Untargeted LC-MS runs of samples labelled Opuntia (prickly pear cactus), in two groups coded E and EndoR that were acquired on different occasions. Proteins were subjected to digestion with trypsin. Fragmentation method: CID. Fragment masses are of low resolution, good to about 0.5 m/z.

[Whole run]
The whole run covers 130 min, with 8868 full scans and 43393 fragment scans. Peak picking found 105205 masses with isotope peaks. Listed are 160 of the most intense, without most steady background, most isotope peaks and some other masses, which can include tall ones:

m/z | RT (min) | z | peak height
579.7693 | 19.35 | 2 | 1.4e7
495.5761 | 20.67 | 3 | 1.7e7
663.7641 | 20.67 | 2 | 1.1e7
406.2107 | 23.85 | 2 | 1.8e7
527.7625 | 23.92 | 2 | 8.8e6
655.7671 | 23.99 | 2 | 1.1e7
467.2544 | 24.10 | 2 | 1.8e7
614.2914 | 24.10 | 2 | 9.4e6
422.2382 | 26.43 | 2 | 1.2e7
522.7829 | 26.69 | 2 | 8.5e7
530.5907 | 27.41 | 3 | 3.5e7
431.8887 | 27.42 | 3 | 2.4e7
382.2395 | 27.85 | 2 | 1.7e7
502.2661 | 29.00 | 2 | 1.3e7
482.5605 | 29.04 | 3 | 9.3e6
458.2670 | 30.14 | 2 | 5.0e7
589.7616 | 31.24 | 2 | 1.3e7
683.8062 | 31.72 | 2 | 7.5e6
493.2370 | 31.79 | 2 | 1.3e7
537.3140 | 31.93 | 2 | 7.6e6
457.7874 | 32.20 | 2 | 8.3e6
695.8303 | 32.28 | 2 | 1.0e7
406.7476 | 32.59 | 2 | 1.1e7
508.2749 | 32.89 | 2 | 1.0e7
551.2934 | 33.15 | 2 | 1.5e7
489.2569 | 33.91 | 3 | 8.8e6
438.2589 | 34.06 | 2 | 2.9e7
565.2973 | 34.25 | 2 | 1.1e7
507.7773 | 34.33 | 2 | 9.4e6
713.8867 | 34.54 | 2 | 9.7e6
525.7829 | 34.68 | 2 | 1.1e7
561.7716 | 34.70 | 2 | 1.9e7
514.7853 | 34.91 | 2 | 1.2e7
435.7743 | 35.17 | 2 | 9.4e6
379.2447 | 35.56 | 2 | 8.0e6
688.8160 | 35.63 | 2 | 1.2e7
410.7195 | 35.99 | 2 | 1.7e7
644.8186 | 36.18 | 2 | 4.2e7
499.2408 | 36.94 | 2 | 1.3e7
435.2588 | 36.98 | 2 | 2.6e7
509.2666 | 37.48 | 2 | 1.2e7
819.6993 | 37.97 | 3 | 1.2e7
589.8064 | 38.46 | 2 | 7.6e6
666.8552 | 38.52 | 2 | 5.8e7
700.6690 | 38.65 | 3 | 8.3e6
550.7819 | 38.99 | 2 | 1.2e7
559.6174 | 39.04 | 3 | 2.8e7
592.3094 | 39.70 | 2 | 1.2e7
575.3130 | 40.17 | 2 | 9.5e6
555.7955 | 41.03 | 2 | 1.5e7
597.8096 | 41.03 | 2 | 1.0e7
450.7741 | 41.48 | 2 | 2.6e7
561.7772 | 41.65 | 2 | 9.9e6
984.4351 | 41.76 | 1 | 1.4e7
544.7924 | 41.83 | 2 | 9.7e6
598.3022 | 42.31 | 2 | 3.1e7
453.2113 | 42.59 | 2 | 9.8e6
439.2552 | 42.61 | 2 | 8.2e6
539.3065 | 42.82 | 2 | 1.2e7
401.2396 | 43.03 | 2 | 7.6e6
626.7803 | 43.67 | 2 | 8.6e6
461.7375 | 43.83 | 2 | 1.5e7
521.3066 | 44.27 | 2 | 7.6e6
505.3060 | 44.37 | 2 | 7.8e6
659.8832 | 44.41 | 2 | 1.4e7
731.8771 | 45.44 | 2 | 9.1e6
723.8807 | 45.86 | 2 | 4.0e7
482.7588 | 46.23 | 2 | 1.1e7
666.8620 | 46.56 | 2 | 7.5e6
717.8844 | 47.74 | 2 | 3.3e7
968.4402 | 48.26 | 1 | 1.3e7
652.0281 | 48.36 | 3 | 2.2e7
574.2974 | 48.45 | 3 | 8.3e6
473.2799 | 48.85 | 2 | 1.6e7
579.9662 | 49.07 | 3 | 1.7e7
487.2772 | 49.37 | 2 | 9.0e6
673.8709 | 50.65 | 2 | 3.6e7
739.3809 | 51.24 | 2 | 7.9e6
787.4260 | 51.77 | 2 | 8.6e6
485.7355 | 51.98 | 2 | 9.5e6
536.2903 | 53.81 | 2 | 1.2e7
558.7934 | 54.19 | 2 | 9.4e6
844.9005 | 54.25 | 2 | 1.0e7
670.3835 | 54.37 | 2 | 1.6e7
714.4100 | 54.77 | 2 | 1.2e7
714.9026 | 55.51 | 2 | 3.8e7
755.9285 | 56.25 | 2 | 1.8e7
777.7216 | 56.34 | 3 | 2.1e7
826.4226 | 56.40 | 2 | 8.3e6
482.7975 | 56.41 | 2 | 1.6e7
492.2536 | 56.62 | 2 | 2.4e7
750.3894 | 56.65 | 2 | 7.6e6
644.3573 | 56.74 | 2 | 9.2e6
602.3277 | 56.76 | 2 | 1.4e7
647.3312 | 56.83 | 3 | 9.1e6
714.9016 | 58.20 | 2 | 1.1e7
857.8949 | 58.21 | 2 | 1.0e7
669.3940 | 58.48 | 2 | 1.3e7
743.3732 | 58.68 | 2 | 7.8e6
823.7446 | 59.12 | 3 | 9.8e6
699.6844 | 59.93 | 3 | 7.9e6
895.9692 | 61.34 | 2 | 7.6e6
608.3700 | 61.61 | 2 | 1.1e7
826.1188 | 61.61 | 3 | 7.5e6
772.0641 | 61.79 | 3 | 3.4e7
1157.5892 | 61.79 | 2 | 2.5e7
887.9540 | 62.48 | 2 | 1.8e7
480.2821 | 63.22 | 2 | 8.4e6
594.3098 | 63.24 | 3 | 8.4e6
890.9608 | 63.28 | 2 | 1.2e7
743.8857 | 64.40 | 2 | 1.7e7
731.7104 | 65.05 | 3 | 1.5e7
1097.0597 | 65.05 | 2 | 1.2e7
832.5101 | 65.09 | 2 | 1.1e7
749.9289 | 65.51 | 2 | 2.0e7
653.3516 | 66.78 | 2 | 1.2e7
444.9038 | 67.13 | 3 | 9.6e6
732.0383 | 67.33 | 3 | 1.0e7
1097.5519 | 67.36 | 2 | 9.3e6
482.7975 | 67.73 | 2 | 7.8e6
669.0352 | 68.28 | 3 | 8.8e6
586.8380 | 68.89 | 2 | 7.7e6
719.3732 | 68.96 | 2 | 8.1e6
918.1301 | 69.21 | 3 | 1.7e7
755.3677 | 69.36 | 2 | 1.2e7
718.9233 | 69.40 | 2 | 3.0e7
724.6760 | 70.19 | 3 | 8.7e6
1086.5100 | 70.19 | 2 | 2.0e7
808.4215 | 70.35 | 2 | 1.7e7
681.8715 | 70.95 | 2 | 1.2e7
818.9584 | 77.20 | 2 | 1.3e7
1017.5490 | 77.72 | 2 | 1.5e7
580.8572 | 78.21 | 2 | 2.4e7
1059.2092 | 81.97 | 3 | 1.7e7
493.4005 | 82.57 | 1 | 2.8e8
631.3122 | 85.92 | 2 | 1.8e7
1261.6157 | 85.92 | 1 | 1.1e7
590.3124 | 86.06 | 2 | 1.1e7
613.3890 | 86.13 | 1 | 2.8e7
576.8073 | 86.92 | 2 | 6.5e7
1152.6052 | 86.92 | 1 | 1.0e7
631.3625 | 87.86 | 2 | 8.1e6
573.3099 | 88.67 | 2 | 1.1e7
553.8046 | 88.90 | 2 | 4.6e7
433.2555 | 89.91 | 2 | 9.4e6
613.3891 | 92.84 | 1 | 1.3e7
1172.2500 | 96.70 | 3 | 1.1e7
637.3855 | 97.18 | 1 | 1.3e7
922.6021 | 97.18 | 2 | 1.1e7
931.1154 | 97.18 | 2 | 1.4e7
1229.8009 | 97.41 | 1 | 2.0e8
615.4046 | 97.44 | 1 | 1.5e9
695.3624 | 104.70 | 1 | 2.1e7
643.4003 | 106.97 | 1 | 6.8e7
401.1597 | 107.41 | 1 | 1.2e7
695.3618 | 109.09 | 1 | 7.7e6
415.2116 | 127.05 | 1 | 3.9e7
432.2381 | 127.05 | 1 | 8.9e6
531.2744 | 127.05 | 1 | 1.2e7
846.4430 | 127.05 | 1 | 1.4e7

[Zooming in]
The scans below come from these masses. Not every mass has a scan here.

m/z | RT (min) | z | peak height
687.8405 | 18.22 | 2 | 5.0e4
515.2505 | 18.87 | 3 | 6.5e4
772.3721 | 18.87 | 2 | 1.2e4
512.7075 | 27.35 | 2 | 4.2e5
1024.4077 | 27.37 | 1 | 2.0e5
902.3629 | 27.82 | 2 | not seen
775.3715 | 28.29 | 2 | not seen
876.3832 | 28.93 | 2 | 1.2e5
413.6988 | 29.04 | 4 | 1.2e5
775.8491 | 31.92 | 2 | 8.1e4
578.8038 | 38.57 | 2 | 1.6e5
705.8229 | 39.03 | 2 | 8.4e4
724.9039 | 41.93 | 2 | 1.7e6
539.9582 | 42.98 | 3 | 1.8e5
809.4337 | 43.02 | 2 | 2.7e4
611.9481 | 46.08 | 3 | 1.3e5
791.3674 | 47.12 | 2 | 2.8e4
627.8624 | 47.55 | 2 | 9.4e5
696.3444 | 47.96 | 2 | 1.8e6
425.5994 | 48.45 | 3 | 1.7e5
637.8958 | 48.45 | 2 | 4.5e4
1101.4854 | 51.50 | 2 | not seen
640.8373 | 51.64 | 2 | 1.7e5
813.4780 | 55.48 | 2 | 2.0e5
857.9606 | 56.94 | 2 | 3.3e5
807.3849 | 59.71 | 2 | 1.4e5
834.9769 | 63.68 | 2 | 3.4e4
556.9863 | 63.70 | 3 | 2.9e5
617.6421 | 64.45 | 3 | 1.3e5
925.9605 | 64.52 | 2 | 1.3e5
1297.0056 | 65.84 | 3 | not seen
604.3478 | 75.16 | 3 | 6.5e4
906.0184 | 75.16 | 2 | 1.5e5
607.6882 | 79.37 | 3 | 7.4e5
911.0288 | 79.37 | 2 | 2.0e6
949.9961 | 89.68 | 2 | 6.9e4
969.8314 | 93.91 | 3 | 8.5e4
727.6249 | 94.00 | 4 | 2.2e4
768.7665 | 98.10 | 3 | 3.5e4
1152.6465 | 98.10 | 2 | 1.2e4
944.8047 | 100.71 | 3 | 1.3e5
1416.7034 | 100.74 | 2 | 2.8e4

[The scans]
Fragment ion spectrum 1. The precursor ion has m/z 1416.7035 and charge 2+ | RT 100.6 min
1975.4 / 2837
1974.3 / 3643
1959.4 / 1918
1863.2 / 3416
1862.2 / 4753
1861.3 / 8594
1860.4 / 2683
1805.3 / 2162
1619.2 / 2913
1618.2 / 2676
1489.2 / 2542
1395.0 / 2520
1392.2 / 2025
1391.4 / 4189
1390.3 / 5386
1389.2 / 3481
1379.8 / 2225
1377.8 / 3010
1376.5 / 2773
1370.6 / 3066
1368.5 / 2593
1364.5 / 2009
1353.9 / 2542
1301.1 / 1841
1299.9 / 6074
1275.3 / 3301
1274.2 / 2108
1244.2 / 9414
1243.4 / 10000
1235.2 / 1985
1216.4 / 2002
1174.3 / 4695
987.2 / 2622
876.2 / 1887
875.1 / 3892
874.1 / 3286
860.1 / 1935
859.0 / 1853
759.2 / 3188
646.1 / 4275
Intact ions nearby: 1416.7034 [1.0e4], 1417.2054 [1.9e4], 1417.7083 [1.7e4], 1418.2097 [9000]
Match: AYLPVTDVLGGEEVDTWIDILNEDR (confidence 0.99)
Assigned peaks: 646.1 -> y_5; 759.2 -> y_6; 859.0 -> b_8; 874.1 -> y_7; 987.2 -> y_8; 1243.4 -> y_22^2+; 1274.2 -> y_10; 1299.9 -> y_23^2+; 1389.2 -> y_11; 1860.4 -> y_16

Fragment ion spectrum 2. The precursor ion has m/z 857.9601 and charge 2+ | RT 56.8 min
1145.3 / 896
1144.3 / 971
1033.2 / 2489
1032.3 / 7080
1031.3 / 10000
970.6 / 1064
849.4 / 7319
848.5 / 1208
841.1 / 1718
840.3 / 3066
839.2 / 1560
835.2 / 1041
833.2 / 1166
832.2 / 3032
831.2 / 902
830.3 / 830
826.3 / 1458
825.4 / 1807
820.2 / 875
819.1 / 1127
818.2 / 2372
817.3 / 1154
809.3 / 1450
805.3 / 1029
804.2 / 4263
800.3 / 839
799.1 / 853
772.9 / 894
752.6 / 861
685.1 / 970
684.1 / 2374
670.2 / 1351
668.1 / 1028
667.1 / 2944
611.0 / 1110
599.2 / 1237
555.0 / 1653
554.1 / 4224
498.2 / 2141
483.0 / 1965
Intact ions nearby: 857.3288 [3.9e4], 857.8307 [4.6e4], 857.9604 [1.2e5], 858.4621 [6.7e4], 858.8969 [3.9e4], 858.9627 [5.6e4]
Match: QQQDALPTYATPILR (confidence 0.90)
Assigned peaks: 483.0 -> b_4-NH3; 498.2 -> y_4; 554.1 -> b_5-NH3; 555.0 -> b_5-NH3 M+1; 599.2 -> y_5; 667.1 -> b_6-NH3; 668.1 -> b_6-NH3 M+1; 670.2 -> y_6; 684.1 -> b_6; 685.1 -> b_6 M+1; 1031.3 -> y_9; 1032.3 -> y_9 M+1; 1144.3 -> y_10

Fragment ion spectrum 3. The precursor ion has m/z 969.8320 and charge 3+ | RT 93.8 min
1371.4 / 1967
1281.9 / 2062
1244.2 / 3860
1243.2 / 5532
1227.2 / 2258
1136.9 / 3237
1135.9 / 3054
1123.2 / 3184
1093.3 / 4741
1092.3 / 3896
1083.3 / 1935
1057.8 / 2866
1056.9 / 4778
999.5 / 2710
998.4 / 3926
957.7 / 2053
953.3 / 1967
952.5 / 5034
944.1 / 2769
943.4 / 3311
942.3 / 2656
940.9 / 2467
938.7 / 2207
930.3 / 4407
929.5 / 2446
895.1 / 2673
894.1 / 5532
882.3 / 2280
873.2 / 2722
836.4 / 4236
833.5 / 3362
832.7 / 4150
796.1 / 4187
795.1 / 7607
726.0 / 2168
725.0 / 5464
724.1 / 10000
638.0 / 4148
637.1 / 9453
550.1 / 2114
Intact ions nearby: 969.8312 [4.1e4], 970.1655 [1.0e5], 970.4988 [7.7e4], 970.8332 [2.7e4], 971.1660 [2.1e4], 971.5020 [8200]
Match: SAGITSDVAASALVGASNVLGTAVASSLM(ox)DR (confidence 0.90)
Assigned peaks: 550.1 -> y_4; 637.1 -> y_5; 638.0 -> y_5 M+1; 724.1 -> y_6; 725.0 -> y_6 M+1; 795.1 -> y_7; 796.1 -> y_7 M+1; 832.7 -> y_17^2+; 836.4 -> b_19^2+; 873.2 -> b_10; 882.3 -> y_18^2+; 894.1 -> y_8; 895.1 -> y_8 M+1; 938.7 -> y_19^2+; 998.4 -> b_23-H2O^2+; 1056.9 -> b_24^2+; 1083.3 -> b_25-H2O^2+; 1092.3 -> b_25^2+; 1123.2 -> y_11; 1135.9 -> b_26^2+; 1371.4 -> b_16

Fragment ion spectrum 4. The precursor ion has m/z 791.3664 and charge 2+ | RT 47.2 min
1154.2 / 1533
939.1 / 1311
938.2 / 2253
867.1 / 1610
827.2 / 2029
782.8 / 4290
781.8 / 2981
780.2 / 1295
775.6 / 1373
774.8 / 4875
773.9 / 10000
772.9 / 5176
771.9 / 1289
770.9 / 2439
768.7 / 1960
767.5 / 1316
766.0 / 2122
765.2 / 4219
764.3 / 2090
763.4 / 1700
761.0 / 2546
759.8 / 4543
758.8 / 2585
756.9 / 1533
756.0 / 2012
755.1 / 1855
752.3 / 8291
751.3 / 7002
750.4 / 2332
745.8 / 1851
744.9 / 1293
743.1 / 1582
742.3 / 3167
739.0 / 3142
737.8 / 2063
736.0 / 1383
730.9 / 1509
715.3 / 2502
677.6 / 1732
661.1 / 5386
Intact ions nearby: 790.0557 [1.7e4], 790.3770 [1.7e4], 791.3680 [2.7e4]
Match: AENLSEAEEDYLAK (confidence 0.90)
Assigned peaks: 715.3 -> b_7; 756.0 -> y_13^2+

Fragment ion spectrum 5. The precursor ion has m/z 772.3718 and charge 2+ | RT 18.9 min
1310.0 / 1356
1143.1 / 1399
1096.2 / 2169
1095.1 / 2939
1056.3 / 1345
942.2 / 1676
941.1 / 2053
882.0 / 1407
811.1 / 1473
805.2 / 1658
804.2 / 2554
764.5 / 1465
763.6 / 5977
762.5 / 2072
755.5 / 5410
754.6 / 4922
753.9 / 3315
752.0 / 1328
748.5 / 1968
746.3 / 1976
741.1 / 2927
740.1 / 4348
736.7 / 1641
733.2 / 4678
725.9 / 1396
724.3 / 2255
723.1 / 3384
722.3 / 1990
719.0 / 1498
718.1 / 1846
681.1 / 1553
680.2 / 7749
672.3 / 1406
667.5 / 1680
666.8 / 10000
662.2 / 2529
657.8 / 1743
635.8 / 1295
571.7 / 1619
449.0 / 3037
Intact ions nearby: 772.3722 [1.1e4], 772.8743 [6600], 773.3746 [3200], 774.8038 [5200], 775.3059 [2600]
Match: ALSESDHAANVSQSK (confidence 0.99)
Assigned peaks: 449.0 -> y_4; 662.2 -> y_6; 680.2 -> y_13^2+; 733.2 -> y_7; 736.7 -> y_14^2+; 740.1 -> b_7; 763.6 -> precursor-H2O^2+; 804.2 -> y_8; 805.2 -> y_8 M+1; 811.1 -> b_8; 1056.3 -> y_10

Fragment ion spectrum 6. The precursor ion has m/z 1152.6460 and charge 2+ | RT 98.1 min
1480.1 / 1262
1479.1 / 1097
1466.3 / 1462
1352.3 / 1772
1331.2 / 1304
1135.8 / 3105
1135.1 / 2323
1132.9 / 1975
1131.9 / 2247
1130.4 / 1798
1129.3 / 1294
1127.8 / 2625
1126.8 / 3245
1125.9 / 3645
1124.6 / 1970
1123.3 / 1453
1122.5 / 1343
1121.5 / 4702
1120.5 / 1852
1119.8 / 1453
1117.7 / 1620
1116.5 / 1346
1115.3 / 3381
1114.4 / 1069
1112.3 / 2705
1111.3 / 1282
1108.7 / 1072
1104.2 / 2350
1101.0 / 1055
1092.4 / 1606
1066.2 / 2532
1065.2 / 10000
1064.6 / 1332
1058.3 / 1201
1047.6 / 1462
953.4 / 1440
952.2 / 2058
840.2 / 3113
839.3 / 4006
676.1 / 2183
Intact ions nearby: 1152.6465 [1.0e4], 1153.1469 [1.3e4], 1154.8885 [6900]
Match: LVNDSLQDQLLLLYLSSITR (confidence 0.90)
Assigned peaks: 676.1 -> y_6; 839.3 -> y_7; 952.2 -> y_8; 953.4 -> y_8 M+1; 1065.2 -> y_9; 1066.2 -> y_9 M+1

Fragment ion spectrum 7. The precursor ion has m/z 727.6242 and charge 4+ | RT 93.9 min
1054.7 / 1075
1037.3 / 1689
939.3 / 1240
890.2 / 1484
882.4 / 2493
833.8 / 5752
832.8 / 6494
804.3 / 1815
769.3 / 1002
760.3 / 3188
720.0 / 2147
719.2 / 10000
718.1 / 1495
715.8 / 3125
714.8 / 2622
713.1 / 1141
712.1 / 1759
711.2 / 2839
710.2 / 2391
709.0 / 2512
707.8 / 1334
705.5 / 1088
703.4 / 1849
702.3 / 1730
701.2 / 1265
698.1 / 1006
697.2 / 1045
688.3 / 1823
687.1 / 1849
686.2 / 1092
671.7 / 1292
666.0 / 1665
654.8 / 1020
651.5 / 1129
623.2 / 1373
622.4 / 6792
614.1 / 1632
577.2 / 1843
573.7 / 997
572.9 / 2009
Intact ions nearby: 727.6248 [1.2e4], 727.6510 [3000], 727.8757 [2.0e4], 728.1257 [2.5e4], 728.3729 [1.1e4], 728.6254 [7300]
Match: SAGITSDVAASALVGASNVLGTAVASSLM(ox)DR (confidence 0.60)
Assigned peaks: 622.4 -> b_14^2+; 769.3 -> y_15^2+; 804.3 -> y_16^2+; 832.8 -> y_17^2+; 882.4 -> y_18^2+; 939.3 -> y_19^2+

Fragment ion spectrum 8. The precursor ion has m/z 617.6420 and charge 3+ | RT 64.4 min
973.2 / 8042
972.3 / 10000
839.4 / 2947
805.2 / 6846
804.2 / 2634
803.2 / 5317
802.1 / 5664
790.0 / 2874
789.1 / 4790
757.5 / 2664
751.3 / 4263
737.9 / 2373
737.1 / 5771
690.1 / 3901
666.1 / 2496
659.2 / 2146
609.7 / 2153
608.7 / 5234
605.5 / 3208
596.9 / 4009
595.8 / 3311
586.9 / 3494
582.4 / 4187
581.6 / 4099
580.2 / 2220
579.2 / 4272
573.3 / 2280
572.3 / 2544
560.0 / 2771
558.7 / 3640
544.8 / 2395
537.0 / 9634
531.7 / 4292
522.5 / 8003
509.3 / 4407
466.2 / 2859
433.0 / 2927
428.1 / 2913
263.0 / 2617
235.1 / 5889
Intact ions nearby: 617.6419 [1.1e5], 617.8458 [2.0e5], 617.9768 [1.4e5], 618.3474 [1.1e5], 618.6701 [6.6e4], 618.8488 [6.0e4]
Match: ELPNAYQFVVDM(ox)PGVR (confidence 0.55)
Assigned peaks: 428.1 -> y_4; 531.7 -> b_9^2+; 572.3 -> b_10-H2O^2+; 581.6 -> b_10^2+; 582.4 -> y_10^2+; 690.1 -> y_6; 805.2 -> y_14^2+; 839.4 -> b_15^2+

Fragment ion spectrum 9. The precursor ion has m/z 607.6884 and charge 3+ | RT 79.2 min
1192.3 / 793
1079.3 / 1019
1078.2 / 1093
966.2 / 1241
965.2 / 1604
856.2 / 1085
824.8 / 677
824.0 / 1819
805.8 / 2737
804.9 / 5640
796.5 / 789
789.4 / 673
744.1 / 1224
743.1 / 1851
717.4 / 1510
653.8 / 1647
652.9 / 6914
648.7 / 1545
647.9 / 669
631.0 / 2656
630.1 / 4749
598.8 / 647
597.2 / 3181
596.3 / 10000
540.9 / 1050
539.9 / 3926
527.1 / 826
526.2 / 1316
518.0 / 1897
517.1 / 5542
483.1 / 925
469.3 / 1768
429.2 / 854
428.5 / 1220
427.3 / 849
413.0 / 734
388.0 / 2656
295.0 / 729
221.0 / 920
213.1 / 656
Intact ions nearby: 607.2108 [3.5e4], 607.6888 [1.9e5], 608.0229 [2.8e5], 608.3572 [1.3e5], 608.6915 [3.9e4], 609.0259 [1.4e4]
Match: LVAELPEGGVLLLENVR (confidence 0.50); or LVAEIPEGGVLLLENVR (confidence 0.50)
Leucine and isoleucine cannot be told apart here.
Assigned peaks (best match): 213.1 -> b_2; 388.0 -> y_3; 413.0 -> b_4; 428.5 -> y_7^2+; 469.3 -> y_8-H2O^2+; 483.1 -> b_10^2+; 517.1 -> y_4; 518.0 -> y_4 M+1; 526.2 -> b_5; 539.9 -> b_11^2+; 596.3 -> b_12^2+; 630.1 -> y_5; 648.7 -> y_12^2+; 652.9 -> b_13^2+; 717.4 -> b_14^2+; 743.1 -> y_6; 804.9 -> y_15^2+; 824.0 -> b_16^2+; 856.2 -> y_7; 965.2 -> b_10; 966.2 -> b_10 M+1; 1078.2 -> b_11

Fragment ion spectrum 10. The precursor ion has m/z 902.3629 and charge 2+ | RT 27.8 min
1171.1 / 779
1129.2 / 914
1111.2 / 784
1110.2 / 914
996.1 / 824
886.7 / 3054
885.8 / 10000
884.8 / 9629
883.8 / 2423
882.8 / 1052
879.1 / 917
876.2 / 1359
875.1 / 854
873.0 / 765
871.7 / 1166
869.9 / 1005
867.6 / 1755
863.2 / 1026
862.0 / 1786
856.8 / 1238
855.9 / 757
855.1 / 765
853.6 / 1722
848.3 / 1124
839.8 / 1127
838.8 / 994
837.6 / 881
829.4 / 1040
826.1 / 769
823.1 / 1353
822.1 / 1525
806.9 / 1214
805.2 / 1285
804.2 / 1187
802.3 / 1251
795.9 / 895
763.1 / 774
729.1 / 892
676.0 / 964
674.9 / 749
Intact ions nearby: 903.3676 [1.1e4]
Match: EAM(ox)WC(cam)DSTNSTTEAGK (confidence 0.90)
Assigned peaks: none made

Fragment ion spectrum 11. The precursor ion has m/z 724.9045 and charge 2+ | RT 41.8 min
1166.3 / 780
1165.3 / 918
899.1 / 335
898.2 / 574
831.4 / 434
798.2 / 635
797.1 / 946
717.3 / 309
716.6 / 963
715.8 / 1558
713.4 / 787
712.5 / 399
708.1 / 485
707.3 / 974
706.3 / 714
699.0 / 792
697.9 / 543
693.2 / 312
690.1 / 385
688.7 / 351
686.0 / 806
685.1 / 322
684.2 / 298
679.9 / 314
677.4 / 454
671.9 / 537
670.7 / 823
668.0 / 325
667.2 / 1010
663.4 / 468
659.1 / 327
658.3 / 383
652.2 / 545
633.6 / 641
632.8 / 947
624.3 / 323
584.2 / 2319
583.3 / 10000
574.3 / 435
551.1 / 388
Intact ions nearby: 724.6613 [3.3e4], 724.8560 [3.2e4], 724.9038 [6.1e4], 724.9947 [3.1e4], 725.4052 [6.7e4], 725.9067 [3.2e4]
Match: no reliable match

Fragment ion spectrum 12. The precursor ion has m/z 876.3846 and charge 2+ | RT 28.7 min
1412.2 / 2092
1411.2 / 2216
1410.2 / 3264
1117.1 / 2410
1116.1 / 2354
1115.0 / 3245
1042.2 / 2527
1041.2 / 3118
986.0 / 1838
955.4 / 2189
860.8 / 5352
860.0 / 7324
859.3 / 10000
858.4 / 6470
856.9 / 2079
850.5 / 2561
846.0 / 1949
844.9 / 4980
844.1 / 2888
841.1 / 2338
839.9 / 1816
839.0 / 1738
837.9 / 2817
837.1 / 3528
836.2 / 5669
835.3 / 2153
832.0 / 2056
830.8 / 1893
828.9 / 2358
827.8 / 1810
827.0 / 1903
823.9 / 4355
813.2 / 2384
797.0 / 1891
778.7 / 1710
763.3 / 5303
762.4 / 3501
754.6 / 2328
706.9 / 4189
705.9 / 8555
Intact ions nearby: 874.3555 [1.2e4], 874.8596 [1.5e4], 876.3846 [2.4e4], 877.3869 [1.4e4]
Match: VQNPVVEM(ox)DGDEM(ox)TR (confidence 0.90)
Assigned peaks: 705.9 -> y_12^2+; 763.3 -> y_13^2+; 827.0 -> y_14^2+

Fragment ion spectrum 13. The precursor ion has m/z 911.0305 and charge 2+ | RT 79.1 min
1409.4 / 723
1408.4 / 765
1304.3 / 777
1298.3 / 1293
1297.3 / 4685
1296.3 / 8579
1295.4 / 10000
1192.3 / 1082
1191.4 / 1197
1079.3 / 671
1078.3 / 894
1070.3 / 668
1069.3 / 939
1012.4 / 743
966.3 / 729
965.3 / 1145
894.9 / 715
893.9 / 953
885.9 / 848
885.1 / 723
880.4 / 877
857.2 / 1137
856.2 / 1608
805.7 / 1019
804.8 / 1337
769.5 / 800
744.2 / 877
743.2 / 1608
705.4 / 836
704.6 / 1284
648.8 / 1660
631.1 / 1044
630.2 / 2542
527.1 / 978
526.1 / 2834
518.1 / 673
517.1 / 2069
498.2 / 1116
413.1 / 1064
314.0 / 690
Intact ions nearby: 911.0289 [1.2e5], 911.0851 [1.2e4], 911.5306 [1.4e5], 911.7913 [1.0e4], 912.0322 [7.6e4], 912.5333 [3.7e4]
Match: LVAELPEGGVLLLENVR (confidence 0.50); or LVAEIPEGGVLLLENVR (confidence 0.50)
Leucine and isoleucine cannot be told apart here.
Assigned peaks (best match): 413.1 -> b_4; 498.2 -> a_5; 517.1 -> y_4; 518.1 -> y_4 M+1; 526.1 -> b_5; 527.1 -> b_5 M+1; 630.2 -> y_5; 631.1 -> y_5 M+1; 704.6 -> y_13^2+; 743.2 -> y_6; 744.2 -> y_6 M+1; 769.5 -> y_14^2+; 804.8 -> y_15^2+; 856.2 -> y_7; 857.2 -> y_7 M+1; 965.3 -> b_10; 966.3 -> b_10 M+1; 1012.4 -> y_9; 1069.3 -> y_10; 1070.3 -> y_10 M+1; 1078.3 -> b_11; 1079.3 -> b_11 M+1; 1191.4 -> b_12; 1192.3 -> b_12 M+1; 1295.4 -> y_12; 1296.3 -> y_12 M+1; 1304.3 -> b_13; 1408.4 -> y_13; 1409.4 -> y_13 M+1

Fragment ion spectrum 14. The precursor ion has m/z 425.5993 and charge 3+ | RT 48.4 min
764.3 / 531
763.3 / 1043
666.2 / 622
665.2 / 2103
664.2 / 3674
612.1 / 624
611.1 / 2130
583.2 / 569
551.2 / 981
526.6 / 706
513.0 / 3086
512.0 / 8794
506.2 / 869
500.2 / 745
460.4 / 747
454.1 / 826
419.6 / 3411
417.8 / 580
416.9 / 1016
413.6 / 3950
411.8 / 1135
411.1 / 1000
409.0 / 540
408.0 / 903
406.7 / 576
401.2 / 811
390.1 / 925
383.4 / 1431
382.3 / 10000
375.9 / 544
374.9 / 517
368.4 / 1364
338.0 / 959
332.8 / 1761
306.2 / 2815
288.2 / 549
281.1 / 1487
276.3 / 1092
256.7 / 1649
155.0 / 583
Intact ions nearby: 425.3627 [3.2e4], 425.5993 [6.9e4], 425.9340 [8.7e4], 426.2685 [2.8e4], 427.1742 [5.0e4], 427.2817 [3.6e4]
Match: KLLVPLVSSYR (confidence 0.99)
Assigned peaks: 256.7 -> y_4^2+; 276.3 -> b_5^2+; 306.2 -> y_5^2+; 332.8 -> b_6^2+; 338.0 -> y_2; 382.3 -> b_7^2+; 408.0 -> y_3-NH3; 411.1 -> y_7^2+; 419.6 -> precursor-H2O^3+; 454.1 -> b_4; 512.0 -> y_4; 513.0 -> y_4 M+1; 551.2 -> b_5; 611.1 -> y_5; 612.1 -> y_5 M+1; 664.2 -> b_6; 665.2 -> b_6 M+1; 763.3 -> b_7; 764.3 -> b_7 M+1

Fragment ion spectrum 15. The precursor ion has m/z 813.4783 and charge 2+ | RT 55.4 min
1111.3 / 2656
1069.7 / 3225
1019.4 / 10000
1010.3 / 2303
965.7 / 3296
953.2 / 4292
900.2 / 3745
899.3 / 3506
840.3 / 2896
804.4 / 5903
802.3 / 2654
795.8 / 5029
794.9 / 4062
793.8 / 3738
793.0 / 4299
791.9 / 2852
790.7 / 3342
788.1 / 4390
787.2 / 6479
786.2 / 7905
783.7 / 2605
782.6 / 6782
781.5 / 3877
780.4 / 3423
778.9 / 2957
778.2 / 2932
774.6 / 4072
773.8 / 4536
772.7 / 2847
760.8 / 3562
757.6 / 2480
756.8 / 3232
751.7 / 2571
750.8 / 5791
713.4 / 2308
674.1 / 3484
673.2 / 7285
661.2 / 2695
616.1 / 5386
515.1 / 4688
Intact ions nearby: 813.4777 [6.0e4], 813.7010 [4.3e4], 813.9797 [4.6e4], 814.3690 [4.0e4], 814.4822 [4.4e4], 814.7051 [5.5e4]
Match: SPITTQVIIGTPGTIK (confidence 0.90)
Assigned peaks: 515.1 -> y_5; 616.1 -> y_6; 673.2 -> y_7; 674.1 -> y_7 M+1; 786.2 -> y_8; 804.4 -> precursor-H2O^2+; 840.3 -> b_8; 899.3 -> y_9; 1010.3 -> b_10

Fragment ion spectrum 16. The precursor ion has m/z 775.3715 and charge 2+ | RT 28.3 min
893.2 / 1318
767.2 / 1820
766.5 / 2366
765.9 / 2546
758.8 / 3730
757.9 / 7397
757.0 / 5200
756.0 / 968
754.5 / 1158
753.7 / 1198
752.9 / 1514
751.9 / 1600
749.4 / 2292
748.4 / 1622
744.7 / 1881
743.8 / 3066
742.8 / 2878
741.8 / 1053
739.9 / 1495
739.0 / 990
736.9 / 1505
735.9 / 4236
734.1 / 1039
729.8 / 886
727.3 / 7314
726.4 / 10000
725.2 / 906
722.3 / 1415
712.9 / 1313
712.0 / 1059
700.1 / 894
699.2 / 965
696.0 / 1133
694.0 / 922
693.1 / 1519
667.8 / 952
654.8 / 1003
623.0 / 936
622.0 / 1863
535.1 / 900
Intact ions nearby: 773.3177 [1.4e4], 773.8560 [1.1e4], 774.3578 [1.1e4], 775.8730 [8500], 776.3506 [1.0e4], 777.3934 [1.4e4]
Match: ALEQSQSLASDADSK (confidence 0.90)
Assigned peaks: 535.1 -> y_5; 622.0 -> y_6; 623.0 -> y_6 M+1; 693.1 -> y_7; 766.5 -> precursor-H2O^2+; 893.2 -> y_9

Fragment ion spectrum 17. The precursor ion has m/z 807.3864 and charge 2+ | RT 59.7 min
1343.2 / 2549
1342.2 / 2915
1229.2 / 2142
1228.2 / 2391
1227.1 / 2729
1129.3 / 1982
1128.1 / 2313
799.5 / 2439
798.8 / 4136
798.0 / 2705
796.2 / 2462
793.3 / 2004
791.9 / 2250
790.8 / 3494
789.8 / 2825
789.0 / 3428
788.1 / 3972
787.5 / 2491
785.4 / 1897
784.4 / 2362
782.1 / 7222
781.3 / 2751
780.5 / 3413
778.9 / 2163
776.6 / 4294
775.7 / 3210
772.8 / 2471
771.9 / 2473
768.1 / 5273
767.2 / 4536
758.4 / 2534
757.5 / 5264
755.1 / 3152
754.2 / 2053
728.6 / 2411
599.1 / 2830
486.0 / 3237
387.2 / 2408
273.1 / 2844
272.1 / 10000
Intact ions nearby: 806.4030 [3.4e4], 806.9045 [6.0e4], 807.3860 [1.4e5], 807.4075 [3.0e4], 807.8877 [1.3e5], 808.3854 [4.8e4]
Match: GTM(ox)FGYNDLIVDPR (confidence 0.99)
Assigned peaks: 272.1 -> y_2; 387.2 -> y_3; 486.0 -> y_4; 599.1 -> y_5; 728.6 -> y_12^2+; 778.9 -> y_13^2+; 798.0 -> precursor-H2O^2+; 1128.1 -> b_10; 1129.3 -> b_10 M+1; 1342.2 -> b_12; 1343.2 -> b_12 M+1

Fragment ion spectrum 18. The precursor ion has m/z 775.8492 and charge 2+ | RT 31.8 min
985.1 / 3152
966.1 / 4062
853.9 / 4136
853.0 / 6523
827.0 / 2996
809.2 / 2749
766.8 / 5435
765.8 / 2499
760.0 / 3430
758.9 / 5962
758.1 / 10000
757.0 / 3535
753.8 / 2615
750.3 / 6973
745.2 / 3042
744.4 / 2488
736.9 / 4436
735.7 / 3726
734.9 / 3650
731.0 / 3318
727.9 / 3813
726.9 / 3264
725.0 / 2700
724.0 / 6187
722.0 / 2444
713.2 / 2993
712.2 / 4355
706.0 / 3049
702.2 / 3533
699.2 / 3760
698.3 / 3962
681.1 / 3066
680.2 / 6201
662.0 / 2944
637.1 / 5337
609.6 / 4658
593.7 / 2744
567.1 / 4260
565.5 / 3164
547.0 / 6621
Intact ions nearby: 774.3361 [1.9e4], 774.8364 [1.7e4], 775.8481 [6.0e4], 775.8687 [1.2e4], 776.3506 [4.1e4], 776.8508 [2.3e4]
Match: EKVEVIEGGDAM(ox)EE (confidence 0.90)
Assigned peaks: 567.1 -> b_5-H2O; 680.2 -> b_6-H2O; 681.1 -> b_6-H2O M+1; 698.3 -> b_6; 724.0 -> y_7; 725.0 -> y_7 M+1; 766.8 -> precursor-H2O^2+; 809.2 -> b_7-H2O; 827.0 -> b_7; 853.0 -> y_8; 853.9 -> y_8 M+1; 966.1 -> y_9

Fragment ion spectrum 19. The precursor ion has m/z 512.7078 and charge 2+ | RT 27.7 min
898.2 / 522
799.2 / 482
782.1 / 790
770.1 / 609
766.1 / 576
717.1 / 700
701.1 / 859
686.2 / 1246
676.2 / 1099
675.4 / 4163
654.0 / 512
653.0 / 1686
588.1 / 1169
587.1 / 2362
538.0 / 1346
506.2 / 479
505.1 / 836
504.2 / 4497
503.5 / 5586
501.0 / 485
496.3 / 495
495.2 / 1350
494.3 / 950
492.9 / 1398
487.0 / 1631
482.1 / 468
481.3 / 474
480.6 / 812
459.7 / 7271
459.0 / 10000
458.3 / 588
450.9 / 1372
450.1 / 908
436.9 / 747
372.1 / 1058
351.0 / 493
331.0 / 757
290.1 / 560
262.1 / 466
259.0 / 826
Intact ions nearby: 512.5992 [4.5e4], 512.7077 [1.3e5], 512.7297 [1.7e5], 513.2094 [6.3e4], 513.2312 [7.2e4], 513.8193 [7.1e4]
Match: (pyro)-QM(ox)LDTM(ox)DR (confidence 0.99)
Assigned peaks: 259.0 -> b_2; 290.1 -> y_2; 372.1 -> b_3; 436.9 -> y_3; 487.0 -> b_4; 503.5 -> precursor-H2O^2+; 538.0 -> y_4; 653.0 -> y_5; 654.0 -> y_5 M+1; 717.1 -> b_6-H2O; 766.1 -> y_6

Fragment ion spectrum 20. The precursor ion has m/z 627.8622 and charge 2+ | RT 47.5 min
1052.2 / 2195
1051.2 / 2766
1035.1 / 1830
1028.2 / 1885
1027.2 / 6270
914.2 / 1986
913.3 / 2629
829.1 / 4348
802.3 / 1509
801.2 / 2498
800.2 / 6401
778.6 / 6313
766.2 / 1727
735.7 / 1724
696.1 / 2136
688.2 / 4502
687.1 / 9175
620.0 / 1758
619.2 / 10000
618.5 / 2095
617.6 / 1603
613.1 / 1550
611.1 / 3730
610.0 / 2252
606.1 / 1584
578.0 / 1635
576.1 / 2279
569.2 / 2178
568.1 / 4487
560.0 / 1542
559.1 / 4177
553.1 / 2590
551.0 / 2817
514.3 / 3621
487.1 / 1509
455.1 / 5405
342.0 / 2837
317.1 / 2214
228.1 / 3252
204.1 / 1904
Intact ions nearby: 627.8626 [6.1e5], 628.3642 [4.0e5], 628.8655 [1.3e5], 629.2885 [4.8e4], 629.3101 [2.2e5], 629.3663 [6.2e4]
Match: NLNLIQNQLGK (confidence 0.99)
Assigned peaks: 204.1 -> y_2; 228.1 -> b_2; 317.1 -> y_3; 342.0 -> b_3; 455.1 -> b_4; 514.3 -> y_9^2+; 551.0 -> b_5-NH3; 559.1 -> y_5; 560.0 -> y_5 M+1; 568.1 -> b_5; 569.2 -> b_5 M+1; 618.5 -> precursor-H2O^2+; 687.1 -> y_6; 688.2 -> y_6 M+1; 696.1 -> b_6; 800.2 -> y_7; 801.2 -> y_7 M+1; 913.3 -> y_8; 1027.2 -> y_9; 1028.2 -> y_9 M+1; 1051.2 -> b_9; 1052.2 -> b_9 M+1

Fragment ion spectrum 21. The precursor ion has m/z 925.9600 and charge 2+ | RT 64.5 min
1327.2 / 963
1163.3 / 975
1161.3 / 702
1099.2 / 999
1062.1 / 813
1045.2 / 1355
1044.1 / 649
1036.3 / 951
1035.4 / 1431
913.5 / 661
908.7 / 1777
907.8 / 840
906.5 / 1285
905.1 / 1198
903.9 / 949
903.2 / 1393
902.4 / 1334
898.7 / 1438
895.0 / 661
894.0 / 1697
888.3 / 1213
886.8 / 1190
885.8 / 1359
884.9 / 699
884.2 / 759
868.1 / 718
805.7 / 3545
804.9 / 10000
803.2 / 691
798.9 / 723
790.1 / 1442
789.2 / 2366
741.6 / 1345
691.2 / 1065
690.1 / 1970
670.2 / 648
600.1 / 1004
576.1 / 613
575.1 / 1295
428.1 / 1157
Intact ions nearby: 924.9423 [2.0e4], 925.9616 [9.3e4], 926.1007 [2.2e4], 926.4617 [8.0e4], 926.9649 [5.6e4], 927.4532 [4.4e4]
Match: ELPNAYQFVVDM(ox)PGVR (confidence 0.95)
Assigned peaks: 428.1 -> y_4; 575.1 -> y_5; 576.1 -> y_5 M+1; 670.2 -> b_6-H2O; 690.1 -> y_6; 691.2 -> y_6 M+1; 789.2 -> y_7; 790.1 -> y_7 M+1; 804.9 -> y_14^2+; 888.3 -> y_8; 1035.4 -> y_9; 1036.3 -> y_9 M+1; 1045.2 -> b_9-NH3; 1062.1 -> b_9; 1161.3 -> b_10; 1163.3 -> y_10

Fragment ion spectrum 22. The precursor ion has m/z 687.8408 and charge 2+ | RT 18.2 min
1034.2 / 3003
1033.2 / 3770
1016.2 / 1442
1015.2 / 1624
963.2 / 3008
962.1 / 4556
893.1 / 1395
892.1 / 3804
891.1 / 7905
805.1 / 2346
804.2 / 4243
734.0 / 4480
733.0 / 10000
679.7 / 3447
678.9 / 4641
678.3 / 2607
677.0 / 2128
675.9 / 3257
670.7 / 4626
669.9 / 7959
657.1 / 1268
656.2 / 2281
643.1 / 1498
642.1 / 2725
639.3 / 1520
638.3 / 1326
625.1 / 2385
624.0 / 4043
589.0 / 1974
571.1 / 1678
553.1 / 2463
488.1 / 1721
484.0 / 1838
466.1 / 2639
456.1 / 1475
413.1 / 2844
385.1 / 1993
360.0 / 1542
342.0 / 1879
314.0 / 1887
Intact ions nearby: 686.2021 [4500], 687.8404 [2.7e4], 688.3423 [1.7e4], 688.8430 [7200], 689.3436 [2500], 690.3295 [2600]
Match: AGGGVAASAGSTQANR (confidence 0.99)
Assigned peaks: 342.0 -> b_5; 360.0 -> y_3; 484.0 -> b_7; 488.1 -> y_4; 571.1 -> b_8; 589.0 -> y_5; 624.0 -> b_9-H2O or y_14^2+; 642.1 -> b_9; 643.1 -> b_9 M+1; 675.9 -> y_6; 678.9 -> precursor-H2O^2+; 733.0 -> y_7; 734.0 -> y_7 M+1; 804.2 -> y_8; 805.1 -> y_8 M+1; 891.1 -> y_9; 892.1 -> y_9 M+1; 962.1 -> y_10; 963.2 -> y_10 M+1; 1015.2 -> b_13; 1033.2 -> y_11; 1034.2 -> y_11 M+1

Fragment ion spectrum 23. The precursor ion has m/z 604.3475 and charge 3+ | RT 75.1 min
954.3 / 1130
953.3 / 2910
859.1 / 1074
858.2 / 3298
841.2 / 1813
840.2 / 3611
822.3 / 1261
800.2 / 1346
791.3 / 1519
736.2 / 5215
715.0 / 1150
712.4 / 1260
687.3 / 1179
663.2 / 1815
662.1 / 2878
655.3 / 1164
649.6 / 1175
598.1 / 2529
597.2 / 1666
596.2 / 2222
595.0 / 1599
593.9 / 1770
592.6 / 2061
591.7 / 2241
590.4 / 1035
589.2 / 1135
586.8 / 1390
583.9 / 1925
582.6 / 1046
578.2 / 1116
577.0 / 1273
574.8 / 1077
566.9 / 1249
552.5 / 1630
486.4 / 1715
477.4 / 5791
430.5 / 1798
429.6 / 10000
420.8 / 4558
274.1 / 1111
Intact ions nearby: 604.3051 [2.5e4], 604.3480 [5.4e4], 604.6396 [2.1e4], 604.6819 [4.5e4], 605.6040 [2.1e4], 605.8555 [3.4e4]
Match: VIGTLLGSVLPDGTVDVR (confidence 0.90)
Assigned peaks: 274.1 -> y_2; 420.8 -> b_9^2+; 429.6 -> y_8^2+; 477.4 -> b_10^2+; 486.4 -> y_9^2+; 589.2 -> y_5; 598.1 -> precursor-H2O^3+; 662.1 -> b_14^2+; 800.2 -> y_16^2+; 822.3 -> b_9-H2O; 840.2 -> b_9; 841.2 -> b_9 M+1; 858.2 -> y_8; 859.1 -> y_8 M+1; 953.3 -> b_10; 954.3 -> b_10 M+1

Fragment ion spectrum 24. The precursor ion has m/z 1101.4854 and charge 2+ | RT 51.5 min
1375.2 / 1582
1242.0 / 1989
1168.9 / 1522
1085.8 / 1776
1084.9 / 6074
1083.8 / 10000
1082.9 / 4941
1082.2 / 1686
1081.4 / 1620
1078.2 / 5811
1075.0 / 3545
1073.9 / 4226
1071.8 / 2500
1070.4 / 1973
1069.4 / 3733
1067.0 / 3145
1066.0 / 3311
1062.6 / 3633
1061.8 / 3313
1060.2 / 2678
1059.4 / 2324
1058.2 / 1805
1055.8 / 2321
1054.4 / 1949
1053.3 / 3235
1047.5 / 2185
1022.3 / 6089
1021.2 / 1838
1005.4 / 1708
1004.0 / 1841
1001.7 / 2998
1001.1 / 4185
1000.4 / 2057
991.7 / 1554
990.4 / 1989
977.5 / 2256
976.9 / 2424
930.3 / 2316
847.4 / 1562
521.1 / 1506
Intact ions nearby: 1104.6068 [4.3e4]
Match: SNPTLQSEC(cam)TAEEAYTWSK (confidence 0.45)
Assigned peaks: 521.1 -> y_4; 1000.4 -> b_9-NH3; 1001.1 -> y_17^2+; 1058.2 -> y_18^2+

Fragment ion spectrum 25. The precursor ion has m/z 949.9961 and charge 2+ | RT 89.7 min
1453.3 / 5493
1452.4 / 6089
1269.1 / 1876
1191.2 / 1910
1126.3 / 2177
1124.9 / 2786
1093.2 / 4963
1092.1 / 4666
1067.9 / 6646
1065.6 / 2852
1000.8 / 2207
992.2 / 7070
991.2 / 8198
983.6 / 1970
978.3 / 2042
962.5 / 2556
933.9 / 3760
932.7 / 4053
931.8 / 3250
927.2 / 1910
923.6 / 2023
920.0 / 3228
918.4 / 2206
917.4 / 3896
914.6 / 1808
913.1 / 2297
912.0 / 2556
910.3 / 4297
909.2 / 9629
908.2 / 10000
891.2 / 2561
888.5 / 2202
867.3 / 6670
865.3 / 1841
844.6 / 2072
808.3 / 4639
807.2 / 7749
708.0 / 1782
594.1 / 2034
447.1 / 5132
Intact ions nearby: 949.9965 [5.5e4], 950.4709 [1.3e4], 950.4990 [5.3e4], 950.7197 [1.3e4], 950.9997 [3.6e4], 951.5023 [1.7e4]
Match: QPVGVVGAVTPWNFPLAM(ox) (confidence 0.50)
Assigned peaks: 447.1 -> y_4; 594.1 -> y_5; 708.0 -> y_6 or b_8; 807.2 -> b_9; 808.3 -> b_9 M+1; 891.2 -> b_10-NH3; 908.2 -> b_10; 991.2 -> y_8; 1092.1 -> y_9; 1191.2 -> y_10; 1452.4 -> b_14; 1453.3 -> b_14 M+1

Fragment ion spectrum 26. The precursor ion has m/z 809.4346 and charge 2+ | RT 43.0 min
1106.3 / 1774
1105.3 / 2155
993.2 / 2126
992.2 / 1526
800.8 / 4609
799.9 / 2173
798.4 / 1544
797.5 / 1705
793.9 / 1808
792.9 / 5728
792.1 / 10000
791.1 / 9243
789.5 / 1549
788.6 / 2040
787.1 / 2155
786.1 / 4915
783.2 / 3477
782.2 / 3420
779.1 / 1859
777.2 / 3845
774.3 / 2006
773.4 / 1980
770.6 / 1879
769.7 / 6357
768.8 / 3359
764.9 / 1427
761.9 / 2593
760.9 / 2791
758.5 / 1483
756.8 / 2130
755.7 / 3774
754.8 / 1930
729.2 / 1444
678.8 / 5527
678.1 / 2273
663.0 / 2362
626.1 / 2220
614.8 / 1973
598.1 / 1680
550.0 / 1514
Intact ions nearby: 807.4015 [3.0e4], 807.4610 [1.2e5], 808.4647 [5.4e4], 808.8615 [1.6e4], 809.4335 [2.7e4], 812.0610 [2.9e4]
Match: YVHLLNSTLTATER (confidence 0.90)
Assigned peaks: 626.1 -> b_5; 774.3 -> y_7-NH3; 791.1 -> y_7; 992.2 -> y_9; 1105.3 -> y_10; 1106.3 -> y_10 M+1

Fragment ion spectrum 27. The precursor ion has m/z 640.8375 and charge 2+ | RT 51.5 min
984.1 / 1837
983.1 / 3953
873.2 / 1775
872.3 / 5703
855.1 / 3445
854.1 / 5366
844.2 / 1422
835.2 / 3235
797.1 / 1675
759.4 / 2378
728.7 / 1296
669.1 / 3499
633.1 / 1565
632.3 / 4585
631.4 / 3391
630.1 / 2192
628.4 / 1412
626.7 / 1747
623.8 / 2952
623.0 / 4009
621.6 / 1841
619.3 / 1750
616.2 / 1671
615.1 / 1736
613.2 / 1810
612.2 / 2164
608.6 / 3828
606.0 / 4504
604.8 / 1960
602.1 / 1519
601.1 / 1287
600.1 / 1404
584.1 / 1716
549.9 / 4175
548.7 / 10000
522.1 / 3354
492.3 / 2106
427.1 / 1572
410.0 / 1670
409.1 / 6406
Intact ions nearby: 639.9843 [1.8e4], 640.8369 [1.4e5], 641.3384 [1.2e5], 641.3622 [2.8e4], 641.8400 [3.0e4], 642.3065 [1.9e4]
Match: ALIEGQFLSM(ox)R (confidence 0.98)
Assigned peaks: 409.1 -> y_3; 410.0 -> y_3 M+1; 427.1 -> b_4; 492.3 -> y_8^2+; 522.1 -> y_4; 548.7 -> y_9^2+; 612.2 -> b_6; 631.4 -> precursor-H2O^2+; 669.1 -> y_5; 759.4 -> b_7; 797.1 -> y_6; 854.1 -> y_7; 855.1 -> y_7 M+1; 872.3 -> b_8; 873.2 -> b_8 M+1; 983.1 -> y_8; 984.1 -> y_8 M+1

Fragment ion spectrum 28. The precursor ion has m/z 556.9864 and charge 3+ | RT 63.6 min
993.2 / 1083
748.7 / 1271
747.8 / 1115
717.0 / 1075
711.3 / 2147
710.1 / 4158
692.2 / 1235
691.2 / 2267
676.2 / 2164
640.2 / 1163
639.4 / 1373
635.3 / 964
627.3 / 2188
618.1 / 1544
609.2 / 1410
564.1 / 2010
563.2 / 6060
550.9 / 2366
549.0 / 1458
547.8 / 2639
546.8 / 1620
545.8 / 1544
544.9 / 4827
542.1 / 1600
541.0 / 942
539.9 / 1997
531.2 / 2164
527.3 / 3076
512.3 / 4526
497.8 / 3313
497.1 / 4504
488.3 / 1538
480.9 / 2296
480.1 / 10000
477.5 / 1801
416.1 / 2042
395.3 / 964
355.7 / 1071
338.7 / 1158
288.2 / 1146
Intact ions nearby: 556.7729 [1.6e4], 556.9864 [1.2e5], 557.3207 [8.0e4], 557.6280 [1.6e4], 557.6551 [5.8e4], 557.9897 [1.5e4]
Match: RPLLETPGEIFQLR (confidence 0.99)
Assigned peaks: 288.2 -> y_2; 338.7 -> y_5^2+; 355.7 -> b_6^2+; 395.3 -> b_7-H2O^2+; 416.1 -> y_3; 480.1 -> b_4 or y_8^2+; 488.3 -> b_9-H2O^2+; 497.1 -> b_9^2+; 531.2 -> y_9^2+; 544.9 -> b_10-H2O^2+; 550.9 -> precursor-H2O^3+; 563.2 -> y_4; 564.1 -> y_4 M+1; 609.2 -> b_5; 627.3 -> b_11^2+; 676.2 -> y_5; 691.2 -> b_12^2+; 747.8 -> b_13^2+ or y_13-H2O^2+

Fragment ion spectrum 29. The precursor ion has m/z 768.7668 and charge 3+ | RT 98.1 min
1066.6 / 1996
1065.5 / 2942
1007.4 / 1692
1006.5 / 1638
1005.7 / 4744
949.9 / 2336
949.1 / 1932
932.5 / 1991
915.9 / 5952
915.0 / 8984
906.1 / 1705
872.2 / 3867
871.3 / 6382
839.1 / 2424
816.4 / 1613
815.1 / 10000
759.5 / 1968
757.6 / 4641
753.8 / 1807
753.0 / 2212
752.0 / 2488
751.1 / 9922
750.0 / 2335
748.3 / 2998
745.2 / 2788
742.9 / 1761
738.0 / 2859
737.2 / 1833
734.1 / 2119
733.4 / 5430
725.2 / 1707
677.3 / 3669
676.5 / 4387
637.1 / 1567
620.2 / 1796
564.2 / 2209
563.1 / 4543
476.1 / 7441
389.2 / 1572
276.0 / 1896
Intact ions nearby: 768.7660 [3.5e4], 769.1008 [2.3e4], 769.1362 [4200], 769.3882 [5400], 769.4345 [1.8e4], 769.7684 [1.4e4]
Match: LVNDSLQDQLLLLYLSSITR (confidence 0.90)
Assigned peaks: 276.0 -> y_2; 389.2 -> y_3; 476.1 -> y_4; 563.1 -> y_5; 564.2 -> y_5 M+1; 620.2 -> b_11^2+; 676.5 -> y_6 or b_12^2+; 733.4 -> b_13^2+; 815.1 -> b_14^2+; 839.1 -> y_7; 871.3 -> b_15^2+; 906.1 -> b_16-H2O^2+; 915.0 -> b_16^2+; 1065.5 -> y_9 or b_19^2+

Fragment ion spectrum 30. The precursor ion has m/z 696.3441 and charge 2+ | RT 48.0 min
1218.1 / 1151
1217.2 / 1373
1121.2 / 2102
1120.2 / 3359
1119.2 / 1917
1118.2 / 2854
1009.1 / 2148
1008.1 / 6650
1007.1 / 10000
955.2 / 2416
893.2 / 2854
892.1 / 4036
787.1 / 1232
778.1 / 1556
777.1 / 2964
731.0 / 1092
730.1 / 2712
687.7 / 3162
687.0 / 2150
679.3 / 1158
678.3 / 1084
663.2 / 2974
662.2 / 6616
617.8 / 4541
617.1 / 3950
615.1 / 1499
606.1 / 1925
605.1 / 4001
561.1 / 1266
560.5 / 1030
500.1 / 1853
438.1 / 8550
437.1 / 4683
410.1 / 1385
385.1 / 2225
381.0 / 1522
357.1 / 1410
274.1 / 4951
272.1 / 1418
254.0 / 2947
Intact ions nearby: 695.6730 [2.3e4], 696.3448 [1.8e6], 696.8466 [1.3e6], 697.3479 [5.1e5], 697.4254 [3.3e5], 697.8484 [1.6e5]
Match: ASLLDDDGPAYVR (confidence 0.99)
Assigned peaks: 254.0 -> b_3-H2O; 272.1 -> b_3; 274.1 -> y_2; 357.1 -> a_4; 385.1 -> b_4; 437.1 -> y_3; 500.1 -> b_5; 560.5 -> y_10^2+; 605.1 -> y_5; 606.1 -> y_5 M+1; 615.1 -> b_6; 617.1 -> y_11^2+; 662.2 -> y_6; 663.2 -> y_6 M+1; 687.0 -> precursor-H2O^2+; 730.1 -> b_7; 731.0 -> b_7 M+1; 777.1 -> y_7; 778.1 -> y_7 M+1; 787.1 -> b_8; 892.1 -> y_8; 893.2 -> y_8 M+1; 955.2 -> b_10; 1007.1 -> y_9; 1008.1 -> y_9 M+1; 1118.2 -> b_11; 1119.2 -> b_11 M+1; 1120.2 -> y_10; 1121.2 -> y_10 M+1; 1217.2 -> b_12; 1218.1 -> b_12 M+1

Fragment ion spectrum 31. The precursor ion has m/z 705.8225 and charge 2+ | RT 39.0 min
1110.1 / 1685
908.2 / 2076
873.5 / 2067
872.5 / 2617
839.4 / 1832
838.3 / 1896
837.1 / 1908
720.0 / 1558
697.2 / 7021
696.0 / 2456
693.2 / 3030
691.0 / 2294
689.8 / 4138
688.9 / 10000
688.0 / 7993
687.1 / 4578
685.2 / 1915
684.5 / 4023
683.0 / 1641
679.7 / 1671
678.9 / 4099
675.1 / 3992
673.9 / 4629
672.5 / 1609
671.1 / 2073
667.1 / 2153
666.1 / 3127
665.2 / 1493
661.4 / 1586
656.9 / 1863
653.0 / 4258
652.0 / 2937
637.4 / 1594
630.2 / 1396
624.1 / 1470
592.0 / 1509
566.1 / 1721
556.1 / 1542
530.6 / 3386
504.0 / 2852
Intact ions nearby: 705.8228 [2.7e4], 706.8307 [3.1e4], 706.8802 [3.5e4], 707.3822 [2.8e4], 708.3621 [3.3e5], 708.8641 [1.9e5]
Match: DNASDAYGIEVEK (confidence 0.90)
Assigned peaks: 504.0 -> y_4; 556.1 -> b_6-H2O or y_10^2+; 673.9 -> y_6; 720.0 -> b_7-NH3; 837.1 -> y_7; 908.2 -> y_8; 1110.1 -> y_10

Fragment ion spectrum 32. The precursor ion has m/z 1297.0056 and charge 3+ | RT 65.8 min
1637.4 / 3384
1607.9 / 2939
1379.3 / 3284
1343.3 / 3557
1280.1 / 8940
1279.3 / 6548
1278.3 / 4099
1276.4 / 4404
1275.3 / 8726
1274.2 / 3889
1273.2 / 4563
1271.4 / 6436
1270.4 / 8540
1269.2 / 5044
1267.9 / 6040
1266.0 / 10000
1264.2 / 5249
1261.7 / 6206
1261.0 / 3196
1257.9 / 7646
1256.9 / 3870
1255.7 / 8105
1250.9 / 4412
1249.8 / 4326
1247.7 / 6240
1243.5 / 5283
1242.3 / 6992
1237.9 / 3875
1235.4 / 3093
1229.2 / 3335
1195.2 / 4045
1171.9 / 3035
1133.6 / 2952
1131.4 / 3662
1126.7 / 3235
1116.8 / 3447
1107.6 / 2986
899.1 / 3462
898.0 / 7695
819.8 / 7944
Match: unidentified

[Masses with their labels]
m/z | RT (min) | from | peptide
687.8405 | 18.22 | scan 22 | AGGGVAASAGSTQANR
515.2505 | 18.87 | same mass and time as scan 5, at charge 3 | ALSESDHAANVSQSK
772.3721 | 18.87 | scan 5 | ALSESDHAANVSQSK
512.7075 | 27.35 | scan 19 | (pyro)-QM(ox)LDTM(ox)DR
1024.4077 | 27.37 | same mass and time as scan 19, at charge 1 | (pyro)-QM(ox)LDTM(ox)DR
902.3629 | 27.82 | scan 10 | EAM(ox)WC(cam)DSTNSTTEAGK
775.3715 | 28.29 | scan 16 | ALEQSQSLASDADSK
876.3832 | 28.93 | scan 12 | VQNPVVEM(ox)DGDEM(ox)TR
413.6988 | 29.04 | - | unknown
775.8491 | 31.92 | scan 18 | EKVEVIEGGDAM(ox)EE
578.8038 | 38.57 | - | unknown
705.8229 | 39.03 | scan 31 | DNASDAYGIEVEK
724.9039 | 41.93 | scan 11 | unknown
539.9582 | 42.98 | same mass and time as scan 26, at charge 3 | YVHLLNSTLTATER
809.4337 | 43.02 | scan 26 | YVHLLNSTLTATER
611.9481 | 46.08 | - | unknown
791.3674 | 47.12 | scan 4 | AENLSEAEEDYLAK
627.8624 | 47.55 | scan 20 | NLNLIQNQLGK
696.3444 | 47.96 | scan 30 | ASLLDDDGPAYVR
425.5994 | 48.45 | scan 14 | KLLVPLVSSYR
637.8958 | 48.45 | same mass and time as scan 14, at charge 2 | KLLVPLVSSYR
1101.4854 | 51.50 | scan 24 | SNPTLQSEC(cam)TAEEAYTWSK (only a guess)
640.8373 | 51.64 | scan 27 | ALIEGQFLSM(ox)R
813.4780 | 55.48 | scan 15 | SPITTQVIIGTPGTIK
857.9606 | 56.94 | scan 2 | QQQDALPTYATPILR
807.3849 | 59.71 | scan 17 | GTM(ox)FGYNDLIVDPR
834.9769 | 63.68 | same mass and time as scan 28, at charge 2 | RPLLETPGEIFQLR
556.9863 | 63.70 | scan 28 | RPLLETPGEIFQLR
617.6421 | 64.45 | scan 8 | ELPNAYQFVVDM(ox)PGVR (uncertain)
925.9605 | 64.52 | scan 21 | ELPNAYQFVVDM(ox)PGVR
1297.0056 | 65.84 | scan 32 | unknown
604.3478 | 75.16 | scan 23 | VIGTLLGSVLPDGTVDVR
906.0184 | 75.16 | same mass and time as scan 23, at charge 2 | VIGTLLGSVLPDGTVDVR
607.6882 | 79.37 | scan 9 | LVAELPEGGVLLLENVR (I or L uncertain)
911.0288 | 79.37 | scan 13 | LVAELPEGGVLLLENVR (I or L uncertain)
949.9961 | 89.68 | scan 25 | QPVGVVGAVTPWNFPLAM(ox) (uncertain)
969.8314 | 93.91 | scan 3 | SAGITSDVAASALVGASNVLGTAVASSLM(ox)DR
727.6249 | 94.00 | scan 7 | SAGITSDVAASALVGASNVLGTAVASSLM(ox)DR (uncertain)
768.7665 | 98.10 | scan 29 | LVNDSLQDQLLLLYLSSITR
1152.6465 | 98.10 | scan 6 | LVNDSLQDQLLLLYLSSITR
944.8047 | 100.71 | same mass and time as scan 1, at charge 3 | AYLPVTDVLGGEEVDTWIDILNEDR
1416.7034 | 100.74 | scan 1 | AYLPVTDVLGGEEVDTWIDILNEDR